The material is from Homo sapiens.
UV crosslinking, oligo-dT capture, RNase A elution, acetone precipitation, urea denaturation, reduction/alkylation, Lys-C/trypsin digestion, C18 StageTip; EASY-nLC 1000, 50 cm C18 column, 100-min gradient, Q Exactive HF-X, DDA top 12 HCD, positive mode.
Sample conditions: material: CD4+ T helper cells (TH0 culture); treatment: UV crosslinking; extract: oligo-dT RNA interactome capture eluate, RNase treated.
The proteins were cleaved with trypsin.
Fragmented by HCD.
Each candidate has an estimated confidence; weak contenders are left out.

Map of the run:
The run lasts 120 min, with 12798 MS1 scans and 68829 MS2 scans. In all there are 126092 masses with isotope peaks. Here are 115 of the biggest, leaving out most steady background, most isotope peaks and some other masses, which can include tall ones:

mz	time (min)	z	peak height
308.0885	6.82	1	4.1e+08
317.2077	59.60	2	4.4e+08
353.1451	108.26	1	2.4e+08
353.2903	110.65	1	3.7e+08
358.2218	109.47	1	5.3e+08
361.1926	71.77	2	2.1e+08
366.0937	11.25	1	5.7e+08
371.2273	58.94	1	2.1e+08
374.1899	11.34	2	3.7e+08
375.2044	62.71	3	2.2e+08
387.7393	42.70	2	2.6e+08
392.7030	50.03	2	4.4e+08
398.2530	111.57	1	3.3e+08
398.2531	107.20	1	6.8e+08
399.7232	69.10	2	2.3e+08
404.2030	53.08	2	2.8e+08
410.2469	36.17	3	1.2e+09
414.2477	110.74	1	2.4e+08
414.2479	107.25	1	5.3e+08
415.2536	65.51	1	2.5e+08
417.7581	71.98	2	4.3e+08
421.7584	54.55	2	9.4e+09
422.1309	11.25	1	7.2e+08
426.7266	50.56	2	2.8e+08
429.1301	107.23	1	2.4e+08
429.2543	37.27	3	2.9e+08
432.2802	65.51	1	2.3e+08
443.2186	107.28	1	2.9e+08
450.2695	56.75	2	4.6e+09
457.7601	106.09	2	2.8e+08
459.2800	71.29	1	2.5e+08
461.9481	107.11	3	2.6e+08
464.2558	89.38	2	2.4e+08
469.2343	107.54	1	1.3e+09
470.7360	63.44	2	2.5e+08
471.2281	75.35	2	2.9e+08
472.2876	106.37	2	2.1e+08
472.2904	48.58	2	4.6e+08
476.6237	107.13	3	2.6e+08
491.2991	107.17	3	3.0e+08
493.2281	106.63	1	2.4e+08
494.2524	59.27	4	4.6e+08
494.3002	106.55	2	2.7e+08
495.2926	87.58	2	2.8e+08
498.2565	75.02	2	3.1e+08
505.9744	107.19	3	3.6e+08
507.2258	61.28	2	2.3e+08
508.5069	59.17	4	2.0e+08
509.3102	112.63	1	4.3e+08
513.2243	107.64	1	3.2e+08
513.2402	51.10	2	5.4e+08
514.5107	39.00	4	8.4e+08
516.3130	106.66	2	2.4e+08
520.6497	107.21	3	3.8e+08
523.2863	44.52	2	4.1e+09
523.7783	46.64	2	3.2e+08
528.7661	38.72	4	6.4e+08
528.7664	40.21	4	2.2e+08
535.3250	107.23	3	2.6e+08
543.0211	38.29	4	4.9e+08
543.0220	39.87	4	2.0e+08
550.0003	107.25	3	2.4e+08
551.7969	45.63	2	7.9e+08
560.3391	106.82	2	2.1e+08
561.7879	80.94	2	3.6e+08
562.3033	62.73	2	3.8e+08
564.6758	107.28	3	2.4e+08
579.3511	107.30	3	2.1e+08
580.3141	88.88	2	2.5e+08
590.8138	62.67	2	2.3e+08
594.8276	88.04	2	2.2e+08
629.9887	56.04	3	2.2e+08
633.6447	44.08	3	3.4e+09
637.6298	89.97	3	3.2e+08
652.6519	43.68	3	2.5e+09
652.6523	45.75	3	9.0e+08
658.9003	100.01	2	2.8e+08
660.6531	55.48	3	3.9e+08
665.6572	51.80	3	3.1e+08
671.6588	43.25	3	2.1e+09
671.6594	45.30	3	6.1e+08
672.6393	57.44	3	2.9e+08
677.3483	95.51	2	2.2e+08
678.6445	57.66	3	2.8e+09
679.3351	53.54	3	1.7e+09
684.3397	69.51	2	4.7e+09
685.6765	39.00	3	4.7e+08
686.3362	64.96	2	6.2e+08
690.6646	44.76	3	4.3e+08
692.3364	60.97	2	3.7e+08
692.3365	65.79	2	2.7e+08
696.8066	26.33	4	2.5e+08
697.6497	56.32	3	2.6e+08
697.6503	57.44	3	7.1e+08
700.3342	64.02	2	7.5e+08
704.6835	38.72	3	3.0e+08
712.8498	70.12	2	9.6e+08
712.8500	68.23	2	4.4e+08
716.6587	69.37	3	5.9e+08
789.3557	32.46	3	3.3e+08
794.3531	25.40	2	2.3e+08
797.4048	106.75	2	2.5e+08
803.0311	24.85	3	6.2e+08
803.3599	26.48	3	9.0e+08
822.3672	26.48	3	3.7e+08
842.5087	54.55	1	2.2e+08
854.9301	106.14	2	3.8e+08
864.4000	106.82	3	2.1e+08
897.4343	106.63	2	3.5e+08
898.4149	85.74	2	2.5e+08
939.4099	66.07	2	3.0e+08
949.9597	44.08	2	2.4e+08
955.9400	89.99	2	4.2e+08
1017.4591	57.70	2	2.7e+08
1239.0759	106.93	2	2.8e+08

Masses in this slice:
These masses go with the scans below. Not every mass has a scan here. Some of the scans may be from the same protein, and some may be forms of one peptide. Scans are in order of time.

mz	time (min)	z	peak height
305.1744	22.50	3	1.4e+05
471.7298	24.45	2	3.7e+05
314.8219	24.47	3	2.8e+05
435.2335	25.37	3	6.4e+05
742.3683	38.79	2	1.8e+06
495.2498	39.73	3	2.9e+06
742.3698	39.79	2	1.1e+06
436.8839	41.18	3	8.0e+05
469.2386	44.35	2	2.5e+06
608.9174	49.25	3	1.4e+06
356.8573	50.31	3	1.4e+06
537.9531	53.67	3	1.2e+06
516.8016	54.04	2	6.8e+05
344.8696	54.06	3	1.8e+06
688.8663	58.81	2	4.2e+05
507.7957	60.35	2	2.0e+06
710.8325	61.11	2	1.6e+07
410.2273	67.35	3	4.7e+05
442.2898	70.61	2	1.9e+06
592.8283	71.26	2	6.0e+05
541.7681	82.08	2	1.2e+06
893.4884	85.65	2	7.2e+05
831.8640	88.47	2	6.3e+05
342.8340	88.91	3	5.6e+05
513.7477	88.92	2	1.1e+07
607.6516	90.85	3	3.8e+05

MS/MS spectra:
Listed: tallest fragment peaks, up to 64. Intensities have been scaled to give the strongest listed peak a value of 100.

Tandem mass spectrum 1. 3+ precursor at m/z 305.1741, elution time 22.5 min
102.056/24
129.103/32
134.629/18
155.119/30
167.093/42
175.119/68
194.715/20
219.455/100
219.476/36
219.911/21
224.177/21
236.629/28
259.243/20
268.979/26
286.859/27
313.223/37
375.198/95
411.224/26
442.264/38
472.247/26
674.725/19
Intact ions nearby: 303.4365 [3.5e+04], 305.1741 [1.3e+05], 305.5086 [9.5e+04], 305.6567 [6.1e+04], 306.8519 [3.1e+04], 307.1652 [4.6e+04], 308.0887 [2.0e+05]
Leading candidate: KLAEPAER
Reliability: high, 95%
Other candidates: -
Protein: La-related protein 4B (LARP4B, Q92615)
Interpreted peaks: 375.20 is y3; 175.12 is y1; 442.26 is b4; 313.22 is b3; 236.63 is y4++; 472.25 is y4; 411.22 is internal LAEP; 102.06 is Imm-E; 224.18 is b2-H2O

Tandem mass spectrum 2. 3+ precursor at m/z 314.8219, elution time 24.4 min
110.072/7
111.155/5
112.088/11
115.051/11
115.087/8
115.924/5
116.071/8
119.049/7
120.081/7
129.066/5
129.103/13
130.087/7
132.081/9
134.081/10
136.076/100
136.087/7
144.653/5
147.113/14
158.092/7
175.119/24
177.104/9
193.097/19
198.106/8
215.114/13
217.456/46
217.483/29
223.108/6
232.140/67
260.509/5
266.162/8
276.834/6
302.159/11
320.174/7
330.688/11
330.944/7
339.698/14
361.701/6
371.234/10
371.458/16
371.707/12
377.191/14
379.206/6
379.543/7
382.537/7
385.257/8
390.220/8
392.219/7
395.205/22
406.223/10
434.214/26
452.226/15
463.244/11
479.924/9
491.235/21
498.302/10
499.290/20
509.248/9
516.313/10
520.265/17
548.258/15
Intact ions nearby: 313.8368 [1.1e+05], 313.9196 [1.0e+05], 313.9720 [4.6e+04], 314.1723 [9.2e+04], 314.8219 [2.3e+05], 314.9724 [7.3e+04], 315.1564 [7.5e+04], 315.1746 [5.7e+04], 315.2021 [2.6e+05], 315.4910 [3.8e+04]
Leading candidate: RYGGGGYGR
Reliability: very high, 99%
Other candidates: -
Protein: Serine/arginine-rich splicing factor 2 (SRSF2, Q01130)
Interpreted peaks: 136.08 is Imm-Y; 232.14 is y2; 434.21 is b4; 175.12 is y1; 395.21 is y3; 491.24 is b5; 520.27 is a6; 452.23 is y4; 548.26 is b6; 377.19 is b3; 215.11 is y2-NH3; 302.16 is b2-H2O; 112.09 is Imm-R-NH3; 463.24 is a5; 115.05 is internal GG; 406.22 is a4; 509.25 is y5; 198.11 is y3++; 320.17 is b2; 158.09 is y1-NH3

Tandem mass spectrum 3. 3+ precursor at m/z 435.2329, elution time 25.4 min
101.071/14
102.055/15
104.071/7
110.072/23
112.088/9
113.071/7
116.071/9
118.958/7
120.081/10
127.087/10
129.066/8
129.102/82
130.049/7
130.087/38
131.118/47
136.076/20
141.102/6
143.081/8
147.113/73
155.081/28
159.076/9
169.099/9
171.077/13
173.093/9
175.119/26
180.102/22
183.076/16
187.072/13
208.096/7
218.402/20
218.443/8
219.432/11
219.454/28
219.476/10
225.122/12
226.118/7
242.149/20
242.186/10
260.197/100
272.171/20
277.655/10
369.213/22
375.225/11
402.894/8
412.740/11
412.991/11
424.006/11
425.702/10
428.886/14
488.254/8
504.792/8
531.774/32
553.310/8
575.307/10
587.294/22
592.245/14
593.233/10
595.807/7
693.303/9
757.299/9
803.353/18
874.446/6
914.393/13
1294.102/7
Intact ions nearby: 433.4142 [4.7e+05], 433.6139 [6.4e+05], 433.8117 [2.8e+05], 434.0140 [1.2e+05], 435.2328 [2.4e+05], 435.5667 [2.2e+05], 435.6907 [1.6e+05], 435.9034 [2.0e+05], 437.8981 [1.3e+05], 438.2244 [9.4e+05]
Leading candidate: LQSTGNKAEDIK
Reliability: very high, 99%
Other candidates: -
Protein: Zinc finger RNA-binding protein (ZFR, Q96KR1)
Interpreted peaks: 260.20 is y2; 129.10 is y1-H2O; 147.11 is y1; 130.09 is y1-NH3; 531.77 is y10++; 587.29 is y11-NH3++; 242.15 is b2; 102.06 is Imm-E; 101.07 is Imm-Q; 225.12 is b2-NH3; 375.23 is y3; 575.31 is y5; 242.19 is y2-H2O; 488.25 is y9++; 595.81 is y11++; 874.45 is y8

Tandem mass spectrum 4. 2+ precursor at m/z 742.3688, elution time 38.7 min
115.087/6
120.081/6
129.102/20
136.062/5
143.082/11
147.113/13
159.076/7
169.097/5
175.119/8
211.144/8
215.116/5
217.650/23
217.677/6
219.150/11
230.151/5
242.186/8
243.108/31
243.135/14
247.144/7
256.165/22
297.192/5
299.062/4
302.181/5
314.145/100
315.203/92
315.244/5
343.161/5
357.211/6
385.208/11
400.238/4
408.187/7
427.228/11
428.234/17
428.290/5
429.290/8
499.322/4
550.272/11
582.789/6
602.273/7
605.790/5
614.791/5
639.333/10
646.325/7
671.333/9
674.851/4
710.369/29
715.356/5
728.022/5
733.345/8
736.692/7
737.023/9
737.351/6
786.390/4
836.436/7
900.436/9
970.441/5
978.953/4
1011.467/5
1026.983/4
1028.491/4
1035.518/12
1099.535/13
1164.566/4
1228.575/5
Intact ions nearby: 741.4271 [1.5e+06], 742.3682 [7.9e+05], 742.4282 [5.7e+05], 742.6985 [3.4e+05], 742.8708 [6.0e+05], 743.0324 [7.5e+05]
Leading candidate: AALEAQNALH[+57.0215]NM[+15.9949]K
Reliability: moderate, 75%
Other candidates: -
Protein: CUGBP Elav-like family member 1 (CELF1, Q92879), if the peptide is right
Interpreted peaks: 314.15 is internal AQN; 710.37 is prec-CH4SO++; 256.17 is b3; 129.10 is y1-H2O; 147.11 is y1; 1099.54 is y9; 427.23 is internal QNAL; 143.08 is b2; 385.21 is b4; 550.27 is y9++; 639.33 is y11-CH4SO++; 900.44 is y7; 671.33 is y11++; 836.44 is y7-CH4SO; 602.27 is y4; 582.79 is y10-CH4SO++; 115.09 is a2; 357.21 is a4; 230.15 is y2-CH4SO; 614.79 is y10++; 1228.58 is y10; 715.36 is y5; 1011.47 is y8-NH3; 605.79 is y10-H2O++; 786.39 is y6; 1028.49 is y8

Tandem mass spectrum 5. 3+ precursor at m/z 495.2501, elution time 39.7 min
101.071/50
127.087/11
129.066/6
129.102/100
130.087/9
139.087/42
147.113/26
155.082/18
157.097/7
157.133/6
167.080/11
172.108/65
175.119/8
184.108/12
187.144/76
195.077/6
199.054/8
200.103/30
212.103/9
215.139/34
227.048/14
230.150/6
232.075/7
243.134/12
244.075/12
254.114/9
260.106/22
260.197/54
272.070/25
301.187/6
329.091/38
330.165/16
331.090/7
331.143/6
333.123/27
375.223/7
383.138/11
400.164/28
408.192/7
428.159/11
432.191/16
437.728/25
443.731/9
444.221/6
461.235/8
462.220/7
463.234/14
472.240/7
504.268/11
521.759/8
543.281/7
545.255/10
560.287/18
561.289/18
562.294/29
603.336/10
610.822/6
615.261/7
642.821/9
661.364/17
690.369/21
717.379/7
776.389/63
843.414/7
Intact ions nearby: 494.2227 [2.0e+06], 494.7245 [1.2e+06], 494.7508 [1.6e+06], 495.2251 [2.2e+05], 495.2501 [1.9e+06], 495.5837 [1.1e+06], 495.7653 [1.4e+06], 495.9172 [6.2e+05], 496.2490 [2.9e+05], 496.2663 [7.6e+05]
Leading candidate: [+57.0215]-AALEAQNALHNM[+15.9949]K
Reliability: moderate, 65%
Other candidates: -
Protein: CUGBP Elav-like family member 1 (CELF1, Q92879), if the peptide is right
Interpreted peaks: 129.10 is y1-H2O; 172.11 is a2; 101.07 is a1; 200.10 is b2; 147.11 is y1; 545.26 is y4; 642.82 is y11++; 130.09 is y1-NH3; 521.76 is y9++; 408.19 is y3; 843.41 is y7; 230.15 is y2-CH4SO; 129.07 is b1; 610.82 is y11-CH4SO++

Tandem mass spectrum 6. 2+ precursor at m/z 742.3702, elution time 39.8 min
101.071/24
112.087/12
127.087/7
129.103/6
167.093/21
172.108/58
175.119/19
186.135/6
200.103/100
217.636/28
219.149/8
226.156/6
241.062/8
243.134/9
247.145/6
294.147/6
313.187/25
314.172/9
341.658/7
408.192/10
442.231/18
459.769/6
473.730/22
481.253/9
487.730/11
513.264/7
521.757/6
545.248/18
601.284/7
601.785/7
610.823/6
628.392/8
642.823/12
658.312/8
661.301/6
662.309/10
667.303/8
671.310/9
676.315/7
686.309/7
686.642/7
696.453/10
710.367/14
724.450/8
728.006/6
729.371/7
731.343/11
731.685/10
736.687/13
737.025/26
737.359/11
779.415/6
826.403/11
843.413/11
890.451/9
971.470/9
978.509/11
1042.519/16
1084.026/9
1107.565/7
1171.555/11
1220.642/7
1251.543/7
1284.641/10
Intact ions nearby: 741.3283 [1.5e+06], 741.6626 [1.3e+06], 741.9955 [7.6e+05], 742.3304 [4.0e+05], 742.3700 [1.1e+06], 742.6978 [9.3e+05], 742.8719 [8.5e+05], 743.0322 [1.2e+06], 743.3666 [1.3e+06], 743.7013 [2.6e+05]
Leading candidate: [+57.0215]-AALEAQNALHNM[+15.9949]K
Reliability: moderate, 70%
Other candidates: -
Protein: CUGBP Elav-like family member 1 (CELF1, Q92879), if the peptide is right
Interpreted peaks: 200.10 is b2; 172.11 is a2; 313.19 is b3; 101.07 is a1; 442.23 is b4; 545.25 is y4; 1042.52 is y9; 710.37 is prec-CH4SO++; 642.82 is y11++; 1171.56 is y10; 826.40 is b8; 737.36 is b7-H2O; 843.41 is y7; 978.51 is y9-CH4SO; 408.19 is y3; 1284.64 is y11; 481.25 is y4-CH4SO; 971.47 is y8; 243.13 is internal LE; 314.17 is internal ALE; 1220.64 is y11-CH4SO; 729.37 is y6; 513.26 is b5; 294.15 is y2; 610.82 is y11-CH4SO++; 129.10 is y1-H2O; 521.76 is y9++; 779.42 is y7-CH4SO

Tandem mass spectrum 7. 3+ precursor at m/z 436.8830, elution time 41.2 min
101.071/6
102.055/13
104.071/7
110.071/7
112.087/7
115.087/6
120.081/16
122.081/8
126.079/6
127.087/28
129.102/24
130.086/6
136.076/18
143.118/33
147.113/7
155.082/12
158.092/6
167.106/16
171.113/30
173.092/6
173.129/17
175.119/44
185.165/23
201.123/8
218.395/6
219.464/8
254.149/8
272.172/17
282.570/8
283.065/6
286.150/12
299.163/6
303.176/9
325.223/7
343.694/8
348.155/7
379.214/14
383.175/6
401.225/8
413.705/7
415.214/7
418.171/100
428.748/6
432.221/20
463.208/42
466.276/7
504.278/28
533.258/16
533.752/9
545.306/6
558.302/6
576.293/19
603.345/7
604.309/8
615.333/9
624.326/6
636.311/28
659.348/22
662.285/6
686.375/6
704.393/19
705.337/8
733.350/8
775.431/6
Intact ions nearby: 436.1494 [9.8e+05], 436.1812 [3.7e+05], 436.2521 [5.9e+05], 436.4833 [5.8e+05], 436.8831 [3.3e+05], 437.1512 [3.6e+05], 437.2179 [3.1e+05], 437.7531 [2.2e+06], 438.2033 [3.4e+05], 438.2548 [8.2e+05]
Leading candidate: unassigned

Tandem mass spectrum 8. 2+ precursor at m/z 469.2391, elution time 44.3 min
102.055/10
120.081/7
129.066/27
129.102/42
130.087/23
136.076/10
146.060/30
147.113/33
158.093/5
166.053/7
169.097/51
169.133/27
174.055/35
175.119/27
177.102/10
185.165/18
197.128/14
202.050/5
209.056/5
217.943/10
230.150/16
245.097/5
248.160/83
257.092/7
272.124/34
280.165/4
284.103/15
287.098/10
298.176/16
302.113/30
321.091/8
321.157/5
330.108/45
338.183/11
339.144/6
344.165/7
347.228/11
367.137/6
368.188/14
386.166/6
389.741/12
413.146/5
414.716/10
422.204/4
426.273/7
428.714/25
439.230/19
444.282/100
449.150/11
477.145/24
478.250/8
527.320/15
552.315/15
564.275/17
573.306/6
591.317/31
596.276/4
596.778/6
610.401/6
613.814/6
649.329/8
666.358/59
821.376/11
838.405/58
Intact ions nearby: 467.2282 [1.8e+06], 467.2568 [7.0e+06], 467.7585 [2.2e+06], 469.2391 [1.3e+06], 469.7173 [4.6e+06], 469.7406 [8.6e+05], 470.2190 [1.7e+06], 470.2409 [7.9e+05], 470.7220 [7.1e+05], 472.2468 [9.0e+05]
Leading candidate: VD[+57.0215]NLTYR
Reliability: high, 90%
Other candidates: -
Protein: Serine/arginine-rich splicing factor 2 (SRSF2, Q01130) (or a close relative)
Interpreted peaks: 666.36 is y5; 838.41 is y6; 272.12 is b2; 175.12 is y1; 439.23 is y3; 552.32 is y4; 821.38 is y6-NH3; 338.18 is y2; 136.08 is Imm-Y; 649.33 is y5-NH3; 386.17 is b3; 321.16 is y2-NH3; 158.09 is y1-NH3; 422.20 is y3-NH3

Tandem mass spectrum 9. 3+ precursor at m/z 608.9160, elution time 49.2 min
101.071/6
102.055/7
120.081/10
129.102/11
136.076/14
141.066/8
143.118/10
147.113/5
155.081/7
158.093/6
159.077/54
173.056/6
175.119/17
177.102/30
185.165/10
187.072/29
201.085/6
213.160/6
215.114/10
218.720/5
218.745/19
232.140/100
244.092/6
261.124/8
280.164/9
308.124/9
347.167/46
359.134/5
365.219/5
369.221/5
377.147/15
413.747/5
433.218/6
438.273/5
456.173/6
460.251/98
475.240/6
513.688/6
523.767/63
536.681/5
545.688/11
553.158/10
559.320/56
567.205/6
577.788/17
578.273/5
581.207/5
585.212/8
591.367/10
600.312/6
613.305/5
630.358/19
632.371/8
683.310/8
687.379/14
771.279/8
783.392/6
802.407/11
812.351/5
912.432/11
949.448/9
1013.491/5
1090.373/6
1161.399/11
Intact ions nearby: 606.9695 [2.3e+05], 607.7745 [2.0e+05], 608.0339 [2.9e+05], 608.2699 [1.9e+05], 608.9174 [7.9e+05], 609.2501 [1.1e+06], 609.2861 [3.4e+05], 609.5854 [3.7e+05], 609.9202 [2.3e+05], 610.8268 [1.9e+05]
Leading candidate: [+57.0215]-DAEDAMDAM[+15.9949]DGAVLDGR
Reliability: low, 45%
Other candidates: [+57.0215]-DAEDAM[+15.9949]DAMDGAVLDGR - very low, 10%; DAE[+57.0215]DAMDAM[+15.9949]DGAVLDGR - very low, 10%; DAEDAMD[+57.0215]AM[+15.9949]DGAVLDGR - very low, 10%
The peaks do not settle the modification site.
Protein: Serine/arginine-rich splicing factor 2 (SRSF2, Q01130), if the peptide is right
Interpreted peaks (best match): 232.14 is y2; 460.25 is y4; 559.32 is y5; 159.08 is internal DA-CO; 347.17 is y3; 187.07 is internal DA; 630.36 is y6; 175.12 is y1; 687.38 is y7; 802.41 is y8; 185.17 is internal VL-CO; 215.11 is y2-NH3; 949.45 is y9; 280.16 is y5++; 102.06 is Imm-E; 158.09 is y1-NH3; 213.16 is internal VL; 244.09 is b2; 201.09 is internal AE; 173.06 is b1

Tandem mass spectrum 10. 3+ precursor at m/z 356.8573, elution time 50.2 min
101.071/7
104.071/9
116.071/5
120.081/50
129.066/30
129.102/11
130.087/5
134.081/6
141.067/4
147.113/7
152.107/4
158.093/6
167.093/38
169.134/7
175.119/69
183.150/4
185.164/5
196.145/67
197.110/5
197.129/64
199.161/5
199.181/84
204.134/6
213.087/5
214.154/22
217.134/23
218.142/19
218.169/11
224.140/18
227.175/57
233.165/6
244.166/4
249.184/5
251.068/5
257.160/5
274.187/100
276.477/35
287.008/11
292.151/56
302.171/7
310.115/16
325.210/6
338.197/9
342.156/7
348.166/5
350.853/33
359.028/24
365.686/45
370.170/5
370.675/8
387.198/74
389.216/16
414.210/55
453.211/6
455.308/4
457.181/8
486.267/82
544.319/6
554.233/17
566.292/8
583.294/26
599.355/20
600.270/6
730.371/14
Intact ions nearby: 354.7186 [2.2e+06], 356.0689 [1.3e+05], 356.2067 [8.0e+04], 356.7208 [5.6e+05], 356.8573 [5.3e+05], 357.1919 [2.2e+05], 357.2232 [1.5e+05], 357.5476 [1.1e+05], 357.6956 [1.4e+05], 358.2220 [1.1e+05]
Leading candidate: QIPFH[+57.0215]DVR
Reliability: moderate, 75%
Other candidates: -
Protein: Fragile X messenger ribonucleoprotein 1 (FMR1, Q06787), if the peptide is right
Interpreted peaks: 274.19 is y2; 486.27 is b4; 175.12 is y1; 292.15 is y4++; 414.21 is y6++; 120.08 is Imm-F; 365.69 is y5++; 276.48 is y6+++; 350.85 is prec-H2O+++; 583.29 is y4; 214.15 is a2; 224.14 is b2-H2O; 554.23 is internal PFH[+57.0215]D; 310.12 is internal H[+57.0215]D; 389.22 is y3; 730.37 is y5; 457.18 is internal FH[+57.0215]D; 342.16 is internal FH[+57.0215]; 101.07 is a1; 158.09 is y1-NH3; 257.16 is y2-NH3

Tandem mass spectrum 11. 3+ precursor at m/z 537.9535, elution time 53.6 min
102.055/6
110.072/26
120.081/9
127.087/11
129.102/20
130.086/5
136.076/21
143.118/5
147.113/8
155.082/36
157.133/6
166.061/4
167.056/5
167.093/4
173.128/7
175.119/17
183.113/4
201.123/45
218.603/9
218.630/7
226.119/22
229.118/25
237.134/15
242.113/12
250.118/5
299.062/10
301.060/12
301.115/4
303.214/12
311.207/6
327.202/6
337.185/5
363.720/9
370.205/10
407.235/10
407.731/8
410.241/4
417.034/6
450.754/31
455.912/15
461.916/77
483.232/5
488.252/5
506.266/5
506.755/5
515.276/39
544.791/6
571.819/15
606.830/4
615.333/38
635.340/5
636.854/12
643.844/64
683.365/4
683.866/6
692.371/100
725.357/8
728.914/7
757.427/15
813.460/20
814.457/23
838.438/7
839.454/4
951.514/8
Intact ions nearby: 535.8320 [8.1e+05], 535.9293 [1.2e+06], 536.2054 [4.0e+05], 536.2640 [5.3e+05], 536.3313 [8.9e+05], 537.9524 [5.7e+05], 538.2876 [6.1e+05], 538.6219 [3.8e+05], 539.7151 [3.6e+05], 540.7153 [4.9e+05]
Leading candidate: VEPGSLESSPGLGR[+14.0157]GR
Reliability: moderate, 80%
Other candidates: -
Protein: La-related protein 4B (LARP4B, Q92615), if the peptide is right
Interpreted peaks: 692.37 is y14++; 461.92 is y14+++; 643.84 is y13++; 201.12 is a2; 515.28 is y10++; 615.33 is y12++; 155.08 is internal PG; 450.75 is y9++; 229.12 is b2; 175.12 is y1; 571.82 is y11++; 242.11 is internal PGS; 127.09 is internal PG-CO; 407.24 is y8++; 363.72 is y7++; 683.87 is y14-H2O++ 13C; 102.06 is Imm-E; 506.27 is y10-H2O++; 683.37 is y14-H2O++

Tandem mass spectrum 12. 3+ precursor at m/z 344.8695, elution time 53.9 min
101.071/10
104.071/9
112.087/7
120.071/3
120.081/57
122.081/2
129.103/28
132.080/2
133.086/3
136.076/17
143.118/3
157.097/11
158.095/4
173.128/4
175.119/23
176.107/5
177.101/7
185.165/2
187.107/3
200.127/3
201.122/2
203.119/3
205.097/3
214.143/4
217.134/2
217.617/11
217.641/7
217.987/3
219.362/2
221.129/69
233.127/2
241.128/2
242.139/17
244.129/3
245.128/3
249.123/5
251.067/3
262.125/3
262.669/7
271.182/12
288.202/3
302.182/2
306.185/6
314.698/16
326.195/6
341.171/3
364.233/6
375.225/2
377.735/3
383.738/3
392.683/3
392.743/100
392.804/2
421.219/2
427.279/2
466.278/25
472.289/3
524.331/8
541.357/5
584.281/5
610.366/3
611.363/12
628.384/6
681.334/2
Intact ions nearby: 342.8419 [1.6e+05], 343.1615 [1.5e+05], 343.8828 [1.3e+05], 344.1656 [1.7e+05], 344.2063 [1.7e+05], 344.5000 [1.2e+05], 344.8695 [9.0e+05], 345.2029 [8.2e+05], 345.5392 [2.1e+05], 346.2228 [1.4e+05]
Leading candidate: TFGVSPLRR
Reliability: very high, 99%
Other candidates: -
Protein: Protein KPLCE (KPLCE, Q5T750)
Interpreted peaks: 392.74 is y7++; 221.13 is a2; 120.08 is Imm-F; 129.10 is internal GV-CO; 466.28 is y8++; 175.12 is y1; 314.70 is y5++; 271.18 is y4++; 611.36 is y5-NH3; 157.10 is internal GV; 524.33 is y4-NH3; 177.10 is internal FG-CO; 262.67 is y4-NH3++; 112.09 is Imm-R-NH3; 628.38 is y5; 364.23 is y6++; 306.19 is y5-NH3++; 249.12 is b2; 541.36 is y4; 214.14 is y3-NH3++; 187.11 is internal VS; 205.10 is internal FG; 244.13 is internal GVS; 383.74 is y7-H2O++; 427.28 is y3-NH3

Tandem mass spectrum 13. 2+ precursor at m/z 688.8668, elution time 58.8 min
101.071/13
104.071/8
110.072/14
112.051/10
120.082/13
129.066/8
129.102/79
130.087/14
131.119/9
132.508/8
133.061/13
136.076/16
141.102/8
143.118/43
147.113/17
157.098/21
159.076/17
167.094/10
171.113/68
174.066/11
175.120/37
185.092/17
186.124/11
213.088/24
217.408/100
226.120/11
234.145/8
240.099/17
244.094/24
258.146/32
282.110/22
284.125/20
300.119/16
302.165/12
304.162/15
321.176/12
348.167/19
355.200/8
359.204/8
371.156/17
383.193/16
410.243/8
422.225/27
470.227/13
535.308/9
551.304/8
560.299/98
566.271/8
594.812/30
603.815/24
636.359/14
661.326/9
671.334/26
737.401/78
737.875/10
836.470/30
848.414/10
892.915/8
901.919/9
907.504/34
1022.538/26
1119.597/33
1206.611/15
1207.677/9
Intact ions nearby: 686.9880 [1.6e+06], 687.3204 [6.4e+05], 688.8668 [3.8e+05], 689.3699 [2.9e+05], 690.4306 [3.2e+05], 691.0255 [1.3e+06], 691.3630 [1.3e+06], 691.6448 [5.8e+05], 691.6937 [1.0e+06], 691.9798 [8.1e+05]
Leading candidate: VASPDAVTTITSSK
Reliability: very high, 99%
Other candidates: -
Protein: Probable ATP-dependent RNA helicase DDX28 (DDX28, Q9NUL7)
Interpreted peaks: 560.30 is y11++; 129.10 is y1-H2O; 737.40 is y7; 171.11 is b2; 143.12 is a2; 907.50 is y9; 1119.60 is y11; 258.15 is b3; 836.47 is y8; 594.81 is y12-H2O++; 422.23 is y4; 1022.54 is y10; 213.09 is internal PD; 603.82 is y12++; 282.11 is internal SPD-H2O; 157.10 is internal SP-CO; 284.13 is internal PDA; 185.09 is internal SP; 371.16 is internal ASPD; 159.08 is internal AS; 147.11 is y1; 383.19 is internal PDAV; 300.12 is internal SPD; 1206.61 is y12; 636.36 is y6; 130.09 is y1-NH3; 470.23 is b5; 321.18 is y3; 535.31 is y5; 234.15 is y2; 355.20 is b4; 551.30 is y11-H2O++

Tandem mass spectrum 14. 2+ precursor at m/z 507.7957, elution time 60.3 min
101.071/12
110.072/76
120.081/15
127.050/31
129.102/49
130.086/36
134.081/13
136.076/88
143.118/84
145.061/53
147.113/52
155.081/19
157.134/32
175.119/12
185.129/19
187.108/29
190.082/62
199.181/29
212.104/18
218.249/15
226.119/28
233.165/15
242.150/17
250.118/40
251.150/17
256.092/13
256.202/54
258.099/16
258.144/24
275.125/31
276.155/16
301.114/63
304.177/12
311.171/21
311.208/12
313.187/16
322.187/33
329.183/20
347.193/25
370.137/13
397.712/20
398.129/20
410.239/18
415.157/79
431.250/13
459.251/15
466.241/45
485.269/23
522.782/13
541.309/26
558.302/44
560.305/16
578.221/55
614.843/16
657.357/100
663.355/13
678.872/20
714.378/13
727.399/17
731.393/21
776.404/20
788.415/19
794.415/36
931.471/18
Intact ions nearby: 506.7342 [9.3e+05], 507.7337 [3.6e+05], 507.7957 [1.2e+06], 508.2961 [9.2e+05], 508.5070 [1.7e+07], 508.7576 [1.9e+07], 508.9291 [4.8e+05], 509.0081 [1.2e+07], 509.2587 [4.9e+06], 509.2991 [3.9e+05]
Leading candidate: [+57.0215]-LIQEIVDK
Reliability: very low, 35%
Other candidates: -
Protein: Fragile X messenger ribonucleoprotein 1 (FMR1, Q06787), if the peptide is right
Interpreted peaks: 143.12 is a1; 256.20 is a2; 147.11 is y1; 129.10 is y1-H2O; 130.09 is y1-NH3; 541.31 is b4; 731.39 is y6; 714.38 is y6-NH3; 101.07 is Imm-Q

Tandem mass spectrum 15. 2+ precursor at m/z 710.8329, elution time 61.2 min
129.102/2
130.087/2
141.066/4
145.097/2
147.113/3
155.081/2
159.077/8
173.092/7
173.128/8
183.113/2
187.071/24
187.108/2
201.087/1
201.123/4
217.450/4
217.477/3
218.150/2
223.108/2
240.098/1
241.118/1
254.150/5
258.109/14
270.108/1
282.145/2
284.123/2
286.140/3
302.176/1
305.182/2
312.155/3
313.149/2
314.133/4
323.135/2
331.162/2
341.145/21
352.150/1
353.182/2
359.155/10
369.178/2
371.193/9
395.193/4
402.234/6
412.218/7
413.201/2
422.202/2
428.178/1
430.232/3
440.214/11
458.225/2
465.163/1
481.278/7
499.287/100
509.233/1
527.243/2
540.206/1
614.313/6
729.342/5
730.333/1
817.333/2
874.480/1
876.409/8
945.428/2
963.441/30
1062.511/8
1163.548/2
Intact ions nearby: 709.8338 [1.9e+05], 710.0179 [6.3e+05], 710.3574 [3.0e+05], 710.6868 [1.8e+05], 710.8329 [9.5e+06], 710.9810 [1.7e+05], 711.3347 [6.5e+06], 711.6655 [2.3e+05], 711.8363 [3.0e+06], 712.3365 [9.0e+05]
Leading candidate: GEATVSFDDPPSAK
Reliability: very high, 99%
Other candidates: -
Protein: TATA-binding protein-associated factor 2N (TAF15, Q92804) (or a close relative)
Interpreted peaks: 499.29 is y5; 963.44 is y9; 187.07 is b2; 341.15 is b4-H2O; 258.11 is b3; 440.21 is b5-H2O; 359.16 is b4; 876.41 is y8; 159.08 is a2; 1062.51 is y10; 481.28 is y5-H2O; 173.09 is internal AT; 614.31 is y6; 402.23 is y4; 729.34 is y7; 201.12 is y2-NH3; 147.11 is y1; 430.23 is a5; 218.15 is y2; 145.10 is internal AT-CO; 1163.55 is y11; 155.08 is internal AT-H2O; 458.23 is b5; 353.18 is internal PPSA; 305.18 is y3; 527.24 is b6-H2O; 129.10 is y1-H2O; 187.11 is internal VS; 945.43 is y9-H2O; 130.09 is y1-NH3; 331.16 is a4; 282.15 is internal PPS; 201.09 is internal EA; 240.10 is b3-H2O; 465.16 is internal SFDD

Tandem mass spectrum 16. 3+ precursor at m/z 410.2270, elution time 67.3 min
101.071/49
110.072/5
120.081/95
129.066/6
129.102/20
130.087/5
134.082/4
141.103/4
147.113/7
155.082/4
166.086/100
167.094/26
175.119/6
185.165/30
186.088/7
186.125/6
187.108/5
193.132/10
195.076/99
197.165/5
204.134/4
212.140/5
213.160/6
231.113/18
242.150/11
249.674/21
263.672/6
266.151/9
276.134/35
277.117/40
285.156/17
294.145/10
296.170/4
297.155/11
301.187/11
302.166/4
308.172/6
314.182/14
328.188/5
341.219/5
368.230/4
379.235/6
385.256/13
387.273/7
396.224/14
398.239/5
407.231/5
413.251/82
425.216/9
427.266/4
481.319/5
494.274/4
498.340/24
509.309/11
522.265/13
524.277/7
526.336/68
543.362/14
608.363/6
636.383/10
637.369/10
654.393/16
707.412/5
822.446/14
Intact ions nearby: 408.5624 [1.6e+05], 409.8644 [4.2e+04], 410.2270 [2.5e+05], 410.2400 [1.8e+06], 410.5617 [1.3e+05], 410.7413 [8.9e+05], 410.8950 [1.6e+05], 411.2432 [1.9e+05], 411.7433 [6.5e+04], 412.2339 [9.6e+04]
Leading candidate: no reliable match

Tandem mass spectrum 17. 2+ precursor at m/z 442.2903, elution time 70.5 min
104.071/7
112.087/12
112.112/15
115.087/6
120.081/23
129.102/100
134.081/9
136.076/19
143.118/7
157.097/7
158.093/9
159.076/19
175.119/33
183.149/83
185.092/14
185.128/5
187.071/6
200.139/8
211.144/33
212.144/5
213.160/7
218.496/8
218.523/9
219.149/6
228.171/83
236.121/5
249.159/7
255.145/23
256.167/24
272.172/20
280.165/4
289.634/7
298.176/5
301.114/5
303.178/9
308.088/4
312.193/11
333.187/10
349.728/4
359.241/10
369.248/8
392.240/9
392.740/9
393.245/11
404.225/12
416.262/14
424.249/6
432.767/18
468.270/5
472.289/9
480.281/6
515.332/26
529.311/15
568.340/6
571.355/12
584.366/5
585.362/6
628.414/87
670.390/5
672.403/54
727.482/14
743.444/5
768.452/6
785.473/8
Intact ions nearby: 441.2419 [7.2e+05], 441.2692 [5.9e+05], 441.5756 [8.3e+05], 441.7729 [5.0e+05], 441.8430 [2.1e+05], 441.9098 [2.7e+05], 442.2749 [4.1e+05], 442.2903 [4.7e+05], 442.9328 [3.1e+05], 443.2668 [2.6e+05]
Leading candidate: [+57.0215]-VVLVLAGR
Reliability: high, 85%
Other candidates: -
Protein: Large ribosomal subunit protein eL27 (RPL27, P61353)
Interpreted peaks: 129.10 is a1; 628.41 is y6; 228.17 is a2; 175.12 is y1; 515.33 is y5; 256.17 is b2; 727.48 is y7; 416.26 is y4; 112.09 is Imm-R-NH3; 303.18 is y3; 158.09 is y1-NH3; 369.25 is b3; 157.10 is b1; 213.16 is internal VL; 185.13 is internal LA

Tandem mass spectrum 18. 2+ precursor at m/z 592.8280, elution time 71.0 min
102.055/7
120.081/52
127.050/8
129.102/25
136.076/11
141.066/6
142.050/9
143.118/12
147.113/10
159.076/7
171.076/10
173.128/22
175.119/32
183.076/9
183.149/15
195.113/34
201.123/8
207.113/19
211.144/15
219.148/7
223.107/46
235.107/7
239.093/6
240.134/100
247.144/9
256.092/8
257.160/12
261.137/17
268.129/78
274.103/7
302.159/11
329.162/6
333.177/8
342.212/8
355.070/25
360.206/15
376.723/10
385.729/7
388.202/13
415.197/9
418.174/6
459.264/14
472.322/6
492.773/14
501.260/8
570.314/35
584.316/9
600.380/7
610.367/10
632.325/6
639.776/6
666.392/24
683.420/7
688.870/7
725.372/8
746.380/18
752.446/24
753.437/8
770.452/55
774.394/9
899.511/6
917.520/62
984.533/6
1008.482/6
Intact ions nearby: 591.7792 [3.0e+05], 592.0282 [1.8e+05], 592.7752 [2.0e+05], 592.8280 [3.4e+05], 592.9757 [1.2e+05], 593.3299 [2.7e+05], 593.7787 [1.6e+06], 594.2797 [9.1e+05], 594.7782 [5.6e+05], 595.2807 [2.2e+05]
Leading candidate: SLPLVQVDE[+57.0215]K
Reliability: low, 40%
Other candidates: -
Protein: La-related protein 4B (LARP4B, Q92615), if the peptide is right
Interpreted peaks: 129.10 is y1-H2O; 173.13 is a2; 492.77 is y8++; 147.11 is y1; 584.32 is prec-NH3++; 774.39 is y6; 201.12 is b2; 333.18 is y2; 984.53 is y8; 329.16 is y5-H2O++

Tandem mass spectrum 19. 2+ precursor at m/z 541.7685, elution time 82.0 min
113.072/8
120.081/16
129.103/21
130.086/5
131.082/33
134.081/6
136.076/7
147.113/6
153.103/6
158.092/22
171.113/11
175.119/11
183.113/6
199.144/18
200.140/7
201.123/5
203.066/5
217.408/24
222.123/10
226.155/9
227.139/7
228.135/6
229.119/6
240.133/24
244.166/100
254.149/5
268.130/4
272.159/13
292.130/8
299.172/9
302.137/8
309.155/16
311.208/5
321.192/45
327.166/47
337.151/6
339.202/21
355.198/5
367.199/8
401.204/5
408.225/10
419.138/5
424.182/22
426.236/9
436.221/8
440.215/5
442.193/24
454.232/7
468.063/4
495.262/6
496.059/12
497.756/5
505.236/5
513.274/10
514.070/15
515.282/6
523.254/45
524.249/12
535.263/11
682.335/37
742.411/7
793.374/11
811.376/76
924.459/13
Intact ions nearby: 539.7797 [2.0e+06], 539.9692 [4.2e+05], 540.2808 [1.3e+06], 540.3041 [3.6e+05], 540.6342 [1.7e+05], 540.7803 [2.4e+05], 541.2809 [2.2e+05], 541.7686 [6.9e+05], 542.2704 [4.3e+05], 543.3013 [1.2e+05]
Leading candidate: [+57.0215]-TLEFC[+57.0215]LSR
Reliability: moderate, 80%
Other candidates: -
Protein: La-related protein 4B (LARP4B, Q92615), if the peptide is right
Interpreted peaks: 244.17 is a2; 811.38 is y6; 682.34 is y5; 131.08 is a1; 158.09 is y1-NH3; 120.08 is Imm-F; 272.16 is b2; 924.46 is y7; 793.37 is y6-H2O; 535.26 is y4; 175.12 is y1; 401.20 is b3; 254.15 is b2-H2O

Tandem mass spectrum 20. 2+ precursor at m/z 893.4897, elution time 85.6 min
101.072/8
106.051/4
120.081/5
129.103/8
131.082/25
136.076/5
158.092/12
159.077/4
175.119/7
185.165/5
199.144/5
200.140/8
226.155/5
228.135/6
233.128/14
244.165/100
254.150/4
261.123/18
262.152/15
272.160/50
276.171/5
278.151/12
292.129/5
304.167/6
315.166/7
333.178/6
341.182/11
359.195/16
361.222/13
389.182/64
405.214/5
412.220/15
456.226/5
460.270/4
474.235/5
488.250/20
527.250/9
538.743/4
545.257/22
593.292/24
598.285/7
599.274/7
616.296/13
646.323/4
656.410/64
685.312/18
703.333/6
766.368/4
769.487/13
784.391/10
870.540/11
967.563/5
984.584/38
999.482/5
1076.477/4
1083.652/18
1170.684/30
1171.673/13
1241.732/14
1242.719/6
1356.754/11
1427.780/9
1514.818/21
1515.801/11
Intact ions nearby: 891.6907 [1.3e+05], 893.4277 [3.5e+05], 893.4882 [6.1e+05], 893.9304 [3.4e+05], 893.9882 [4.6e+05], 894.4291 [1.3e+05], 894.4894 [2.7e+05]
Leading candidate: [+57.0215]-TLSADASVNTLPVVVSR
Reliability: low, 60%
Other candidates: -
Protein: La-related protein 4B (LARP4B, Q92615), if the peptide is right
Interpreted peaks: 244.17 is a2; 656.41 is y6; 272.16 is b2; 984.58 is y9; 1170.68 is y11; 131.08 is a1; 545.26 is b5; 1514.82 is y15; 685.31 is b7-H2O; 1083.65 is y10; 359.20 is b3; 262.15 is y2; 412.22 is b4-H2O; 1241.73 is y12; 361.22 is y3; 616.30 is b6; 769.49 is y7; 158.09 is y1-NH3; 341.18 is b3-H2O; 1356.75 is y13; 870.54 is y8; 784.39 is b8-H2O; 527.25 is b5-H2O; 1427.78 is y14; 175.12 is y1; 315.17 is internal VNT; 598.29 is b6-H2O; 703.33 is b7; 999.48 is b10-H2O; 967.56 is y9-NH3; 199.14 is internal VV; 159.08 is b1; 254.15 is b2-H2O

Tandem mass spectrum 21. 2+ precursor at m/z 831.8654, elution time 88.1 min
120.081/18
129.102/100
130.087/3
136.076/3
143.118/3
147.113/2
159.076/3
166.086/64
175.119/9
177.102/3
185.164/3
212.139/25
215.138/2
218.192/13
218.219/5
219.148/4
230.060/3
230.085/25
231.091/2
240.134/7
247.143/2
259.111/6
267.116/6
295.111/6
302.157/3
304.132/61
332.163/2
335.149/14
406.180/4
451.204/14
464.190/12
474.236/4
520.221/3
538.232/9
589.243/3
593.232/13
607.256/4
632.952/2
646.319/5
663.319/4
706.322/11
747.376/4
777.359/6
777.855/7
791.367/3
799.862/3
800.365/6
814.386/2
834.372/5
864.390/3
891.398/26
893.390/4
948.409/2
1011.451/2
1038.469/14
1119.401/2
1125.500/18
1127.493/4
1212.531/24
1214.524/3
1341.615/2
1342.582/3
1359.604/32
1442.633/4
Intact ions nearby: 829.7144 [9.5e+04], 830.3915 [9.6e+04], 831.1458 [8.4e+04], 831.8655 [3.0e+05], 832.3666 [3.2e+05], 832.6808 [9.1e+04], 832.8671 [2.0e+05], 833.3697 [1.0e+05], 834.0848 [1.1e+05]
Leading candidate: [+57.0215]-VM[+15.9949]FSSFGQIEEC[+57.0215]R
Reliability: high, 90%
Other candidates: -
Protein: CUGBP Elav-like family member 1 (CELF1, Q92879)
Interpreted peaks: 129.10 is a1; 304.13 is b2; 1359.60 is y11; 891.40 is y7; 1212.53 is y10; 1125.50 is y9; 120.08 is Imm-F; 1038.47 is y8; 451.20 is b3; 335.15 is y2; 593.23 is y4; 464.19 is y3; 706.32 is y5; 175.12 is y1; 538.23 is b4; 240.13 is b2-CH4SO; 295.11 is internal M[+15.9949]F; 267.12 is internal M[+15.9949]F-CO; 834.37 is y6; 607.26 is b5-H2O; 1442.63 is y12-CH4SO; 474.24 is b4-CH4SO; 520.22 is b4-H2O; 799.86 is prec-CH4SO++; 1342.58 is y11-NH3

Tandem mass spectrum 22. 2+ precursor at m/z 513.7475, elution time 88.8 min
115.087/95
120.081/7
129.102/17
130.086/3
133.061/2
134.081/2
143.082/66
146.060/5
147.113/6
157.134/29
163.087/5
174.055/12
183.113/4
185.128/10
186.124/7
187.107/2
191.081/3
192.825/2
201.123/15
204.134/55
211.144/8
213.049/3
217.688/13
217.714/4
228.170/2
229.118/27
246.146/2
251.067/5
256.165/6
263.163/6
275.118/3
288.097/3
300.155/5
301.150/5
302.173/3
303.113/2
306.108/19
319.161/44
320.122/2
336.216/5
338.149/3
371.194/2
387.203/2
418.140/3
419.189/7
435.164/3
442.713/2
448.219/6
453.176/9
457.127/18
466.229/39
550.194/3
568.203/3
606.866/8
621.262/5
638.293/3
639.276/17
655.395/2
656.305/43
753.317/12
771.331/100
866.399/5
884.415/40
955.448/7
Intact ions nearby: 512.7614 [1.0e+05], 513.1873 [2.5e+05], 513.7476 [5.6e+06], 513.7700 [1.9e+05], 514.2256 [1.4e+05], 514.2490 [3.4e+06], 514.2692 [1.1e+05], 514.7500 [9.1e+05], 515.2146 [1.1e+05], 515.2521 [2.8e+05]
Leading candidate: AAIDW[+3.9949]FDGK
Reliability: high, 90%
Other candidates: -
Protein: TATA-binding protein-associated factor 2N (TAF15, Q92804) (or a close relative)
Interpreted peaks: 771.33 is y6; 115.09 is a2; 143.08 is b2; 204.13 is y2; 319.16 is y3; 656.31 is y5; 884.42 is y7; 466.23 is y4; 157.13 is internal AI-CO; 229.12 is internal ID; 306.11 is internal DW[+3.9949]; 129.10 is y1-H2O; 639.28 is y5-NH3; 201.12 is internal ID-CO; 753.32 is y6-H2O; 185.13 is internal AI; 453.18 is internal DW[+3.9949]F; 955.45 is y8; 120.08 is Imm-F; 186.12 is y2-H2O; 256.17 is b3; 147.11 is y1; 448.22 is y4-H2O; 300.16 is internal AID; 866.40 is y7-H2O; 301.15 is y3-H2O; 130.09 is y1-NH3; 338.15 is internal W[+3.9949]F; 568.20 is internal DW[+3.9949]FD; 638.29 is y5-H2O; 187.11 is y2-NH3; 228.17 is a3; 442.71 is y7++; 371.19 is b4; 320.12 is internal FDG

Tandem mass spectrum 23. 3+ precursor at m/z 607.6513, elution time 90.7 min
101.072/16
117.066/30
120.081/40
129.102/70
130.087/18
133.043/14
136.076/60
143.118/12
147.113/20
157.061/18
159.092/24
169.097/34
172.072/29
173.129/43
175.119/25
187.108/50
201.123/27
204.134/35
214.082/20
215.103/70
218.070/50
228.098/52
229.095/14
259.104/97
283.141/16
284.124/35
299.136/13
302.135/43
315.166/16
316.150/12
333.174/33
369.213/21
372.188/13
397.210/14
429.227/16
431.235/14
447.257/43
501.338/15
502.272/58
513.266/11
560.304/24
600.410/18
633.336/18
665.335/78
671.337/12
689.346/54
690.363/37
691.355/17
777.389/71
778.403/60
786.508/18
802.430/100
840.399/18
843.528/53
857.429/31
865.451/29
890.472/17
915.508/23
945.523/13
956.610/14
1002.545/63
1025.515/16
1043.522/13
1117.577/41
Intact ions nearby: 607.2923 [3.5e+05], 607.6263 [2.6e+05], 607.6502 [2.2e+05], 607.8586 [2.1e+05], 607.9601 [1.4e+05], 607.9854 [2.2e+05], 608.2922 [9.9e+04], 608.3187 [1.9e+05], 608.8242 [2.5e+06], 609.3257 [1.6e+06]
Leading candidate: [+57.0215]-NGFRPLDVSLYAQQR
Reliability: moderate, 65%
Other candidates: NGFRPLD[+57.0215]VSLYAQQR - very low, 15%
The peaks do not settle the modification site.
Protein: La-related protein 4B (LARP4B, Q92615), if the peptide is right
Interpreted peaks (best match): 665.34 is y5; 136.08 is Imm-Y; 502.27 is y4; 302.14 is internal DVS; 120.08 is Imm-F; 284.12 is internal DVS-H2O; 333.17 is y5++; 857.43 is b7; 865.45 is y7; 172.07 is b1; 175.12 is y1; 840.40 is b7-NH3; 101.07 is Imm-Q; 1025.52 is b9-H2O; 315.17 is b5++; 229.10 is b2; 431.24 is y3; 1043.52 is b9; 513.27 is b9-H2O++

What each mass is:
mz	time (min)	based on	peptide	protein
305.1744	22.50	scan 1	KLAEPAER	LARP4B
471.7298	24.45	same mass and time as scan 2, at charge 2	RYGGGGYGR	SRSF2
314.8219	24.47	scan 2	RYGGGGYGR	SRSF2
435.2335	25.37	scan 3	LQSTGNKAEDIK	ZFR
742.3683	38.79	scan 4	AALEAQNALH[+57.0215]NM[+15.9949]K (uncertain)	CELF1, if the peptide is right
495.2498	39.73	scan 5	[+57.0215]-AALEAQNALHNM[+15.9949]K (uncertain)	CELF1, if the peptide is right
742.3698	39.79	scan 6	[+57.0215]-AALEAQNALHNM[+15.9949]K (uncertain)	CELF1, if the peptide is right
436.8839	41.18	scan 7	unlabelled	-
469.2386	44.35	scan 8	VD[+57.0215]NLTYR	SRSF2 (or a close relative)
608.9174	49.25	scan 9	[+57.0215]-DAEDAMDAM[+15.9949]DGAVLDGR (only a guess)	SRSF2, if the peptide is right
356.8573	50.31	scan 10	QIPFH[+57.0215]DVR (uncertain)	FMR1, if the peptide is right
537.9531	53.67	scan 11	VEPGSLESSPGLGR[+14.0157]GR (uncertain)	LARP4B, if the peptide is right
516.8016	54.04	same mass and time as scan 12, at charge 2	TFGVSPLRR	KPLCE
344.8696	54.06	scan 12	TFGVSPLRR	KPLCE
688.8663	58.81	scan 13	VASPDAVTTITSSK	DDX28
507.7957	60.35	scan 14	[+57.0215]-LIQEIVDK (only a guess)	FMR1, if the peptide is right
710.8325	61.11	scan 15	GEATVSFDDPPSAK	TAF15 (or a close relative)
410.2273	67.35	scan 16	unlabelled	-
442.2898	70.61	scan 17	[+57.0215]-VVLVLAGR	RPL27
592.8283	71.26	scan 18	SLPLVQVDE[+57.0215]K (only a guess)	LARP4B, if the peptide is right
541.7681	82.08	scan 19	[+57.0215]-TLEFC[+57.0215]LSR (uncertain)	LARP4B, if the peptide is right
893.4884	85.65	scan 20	[+57.0215]-TLSADASVNTLPVVVSR (uncertain)	LARP4B, if the peptide is right
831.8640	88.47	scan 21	[+57.0215]-VM[+15.9949]FSSFGQIEEC[+57.0215]R	CELF1
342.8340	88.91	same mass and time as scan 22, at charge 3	AAIDW[+3.9949]FDGK	TAF15 (or a close relative)
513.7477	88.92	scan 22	AAIDW[+3.9949]FDGK	TAF15 (or a close relative)
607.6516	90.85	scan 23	[+57.0215]-NGFRPLDVSLYAQQR (uncertain)	LARP4B, if the peptide is right

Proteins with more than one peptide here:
- Scans 2 and 8: 2 peptides of Serine/arginine-rich splicing factor 2 (SRSF2, Q01130). These scans cover residues 18-24 and 109-117 of its 221 residues. 1 of the peptides could also come from a close relative. Scan 9 may belong here too.
- Scans 15 and 22: 2 peptides of TATA-binding protein-associated factor 2N (TAF15, Q92804). These scans cover residues 284-306 of its 592 residues. Each could also come from a close relative.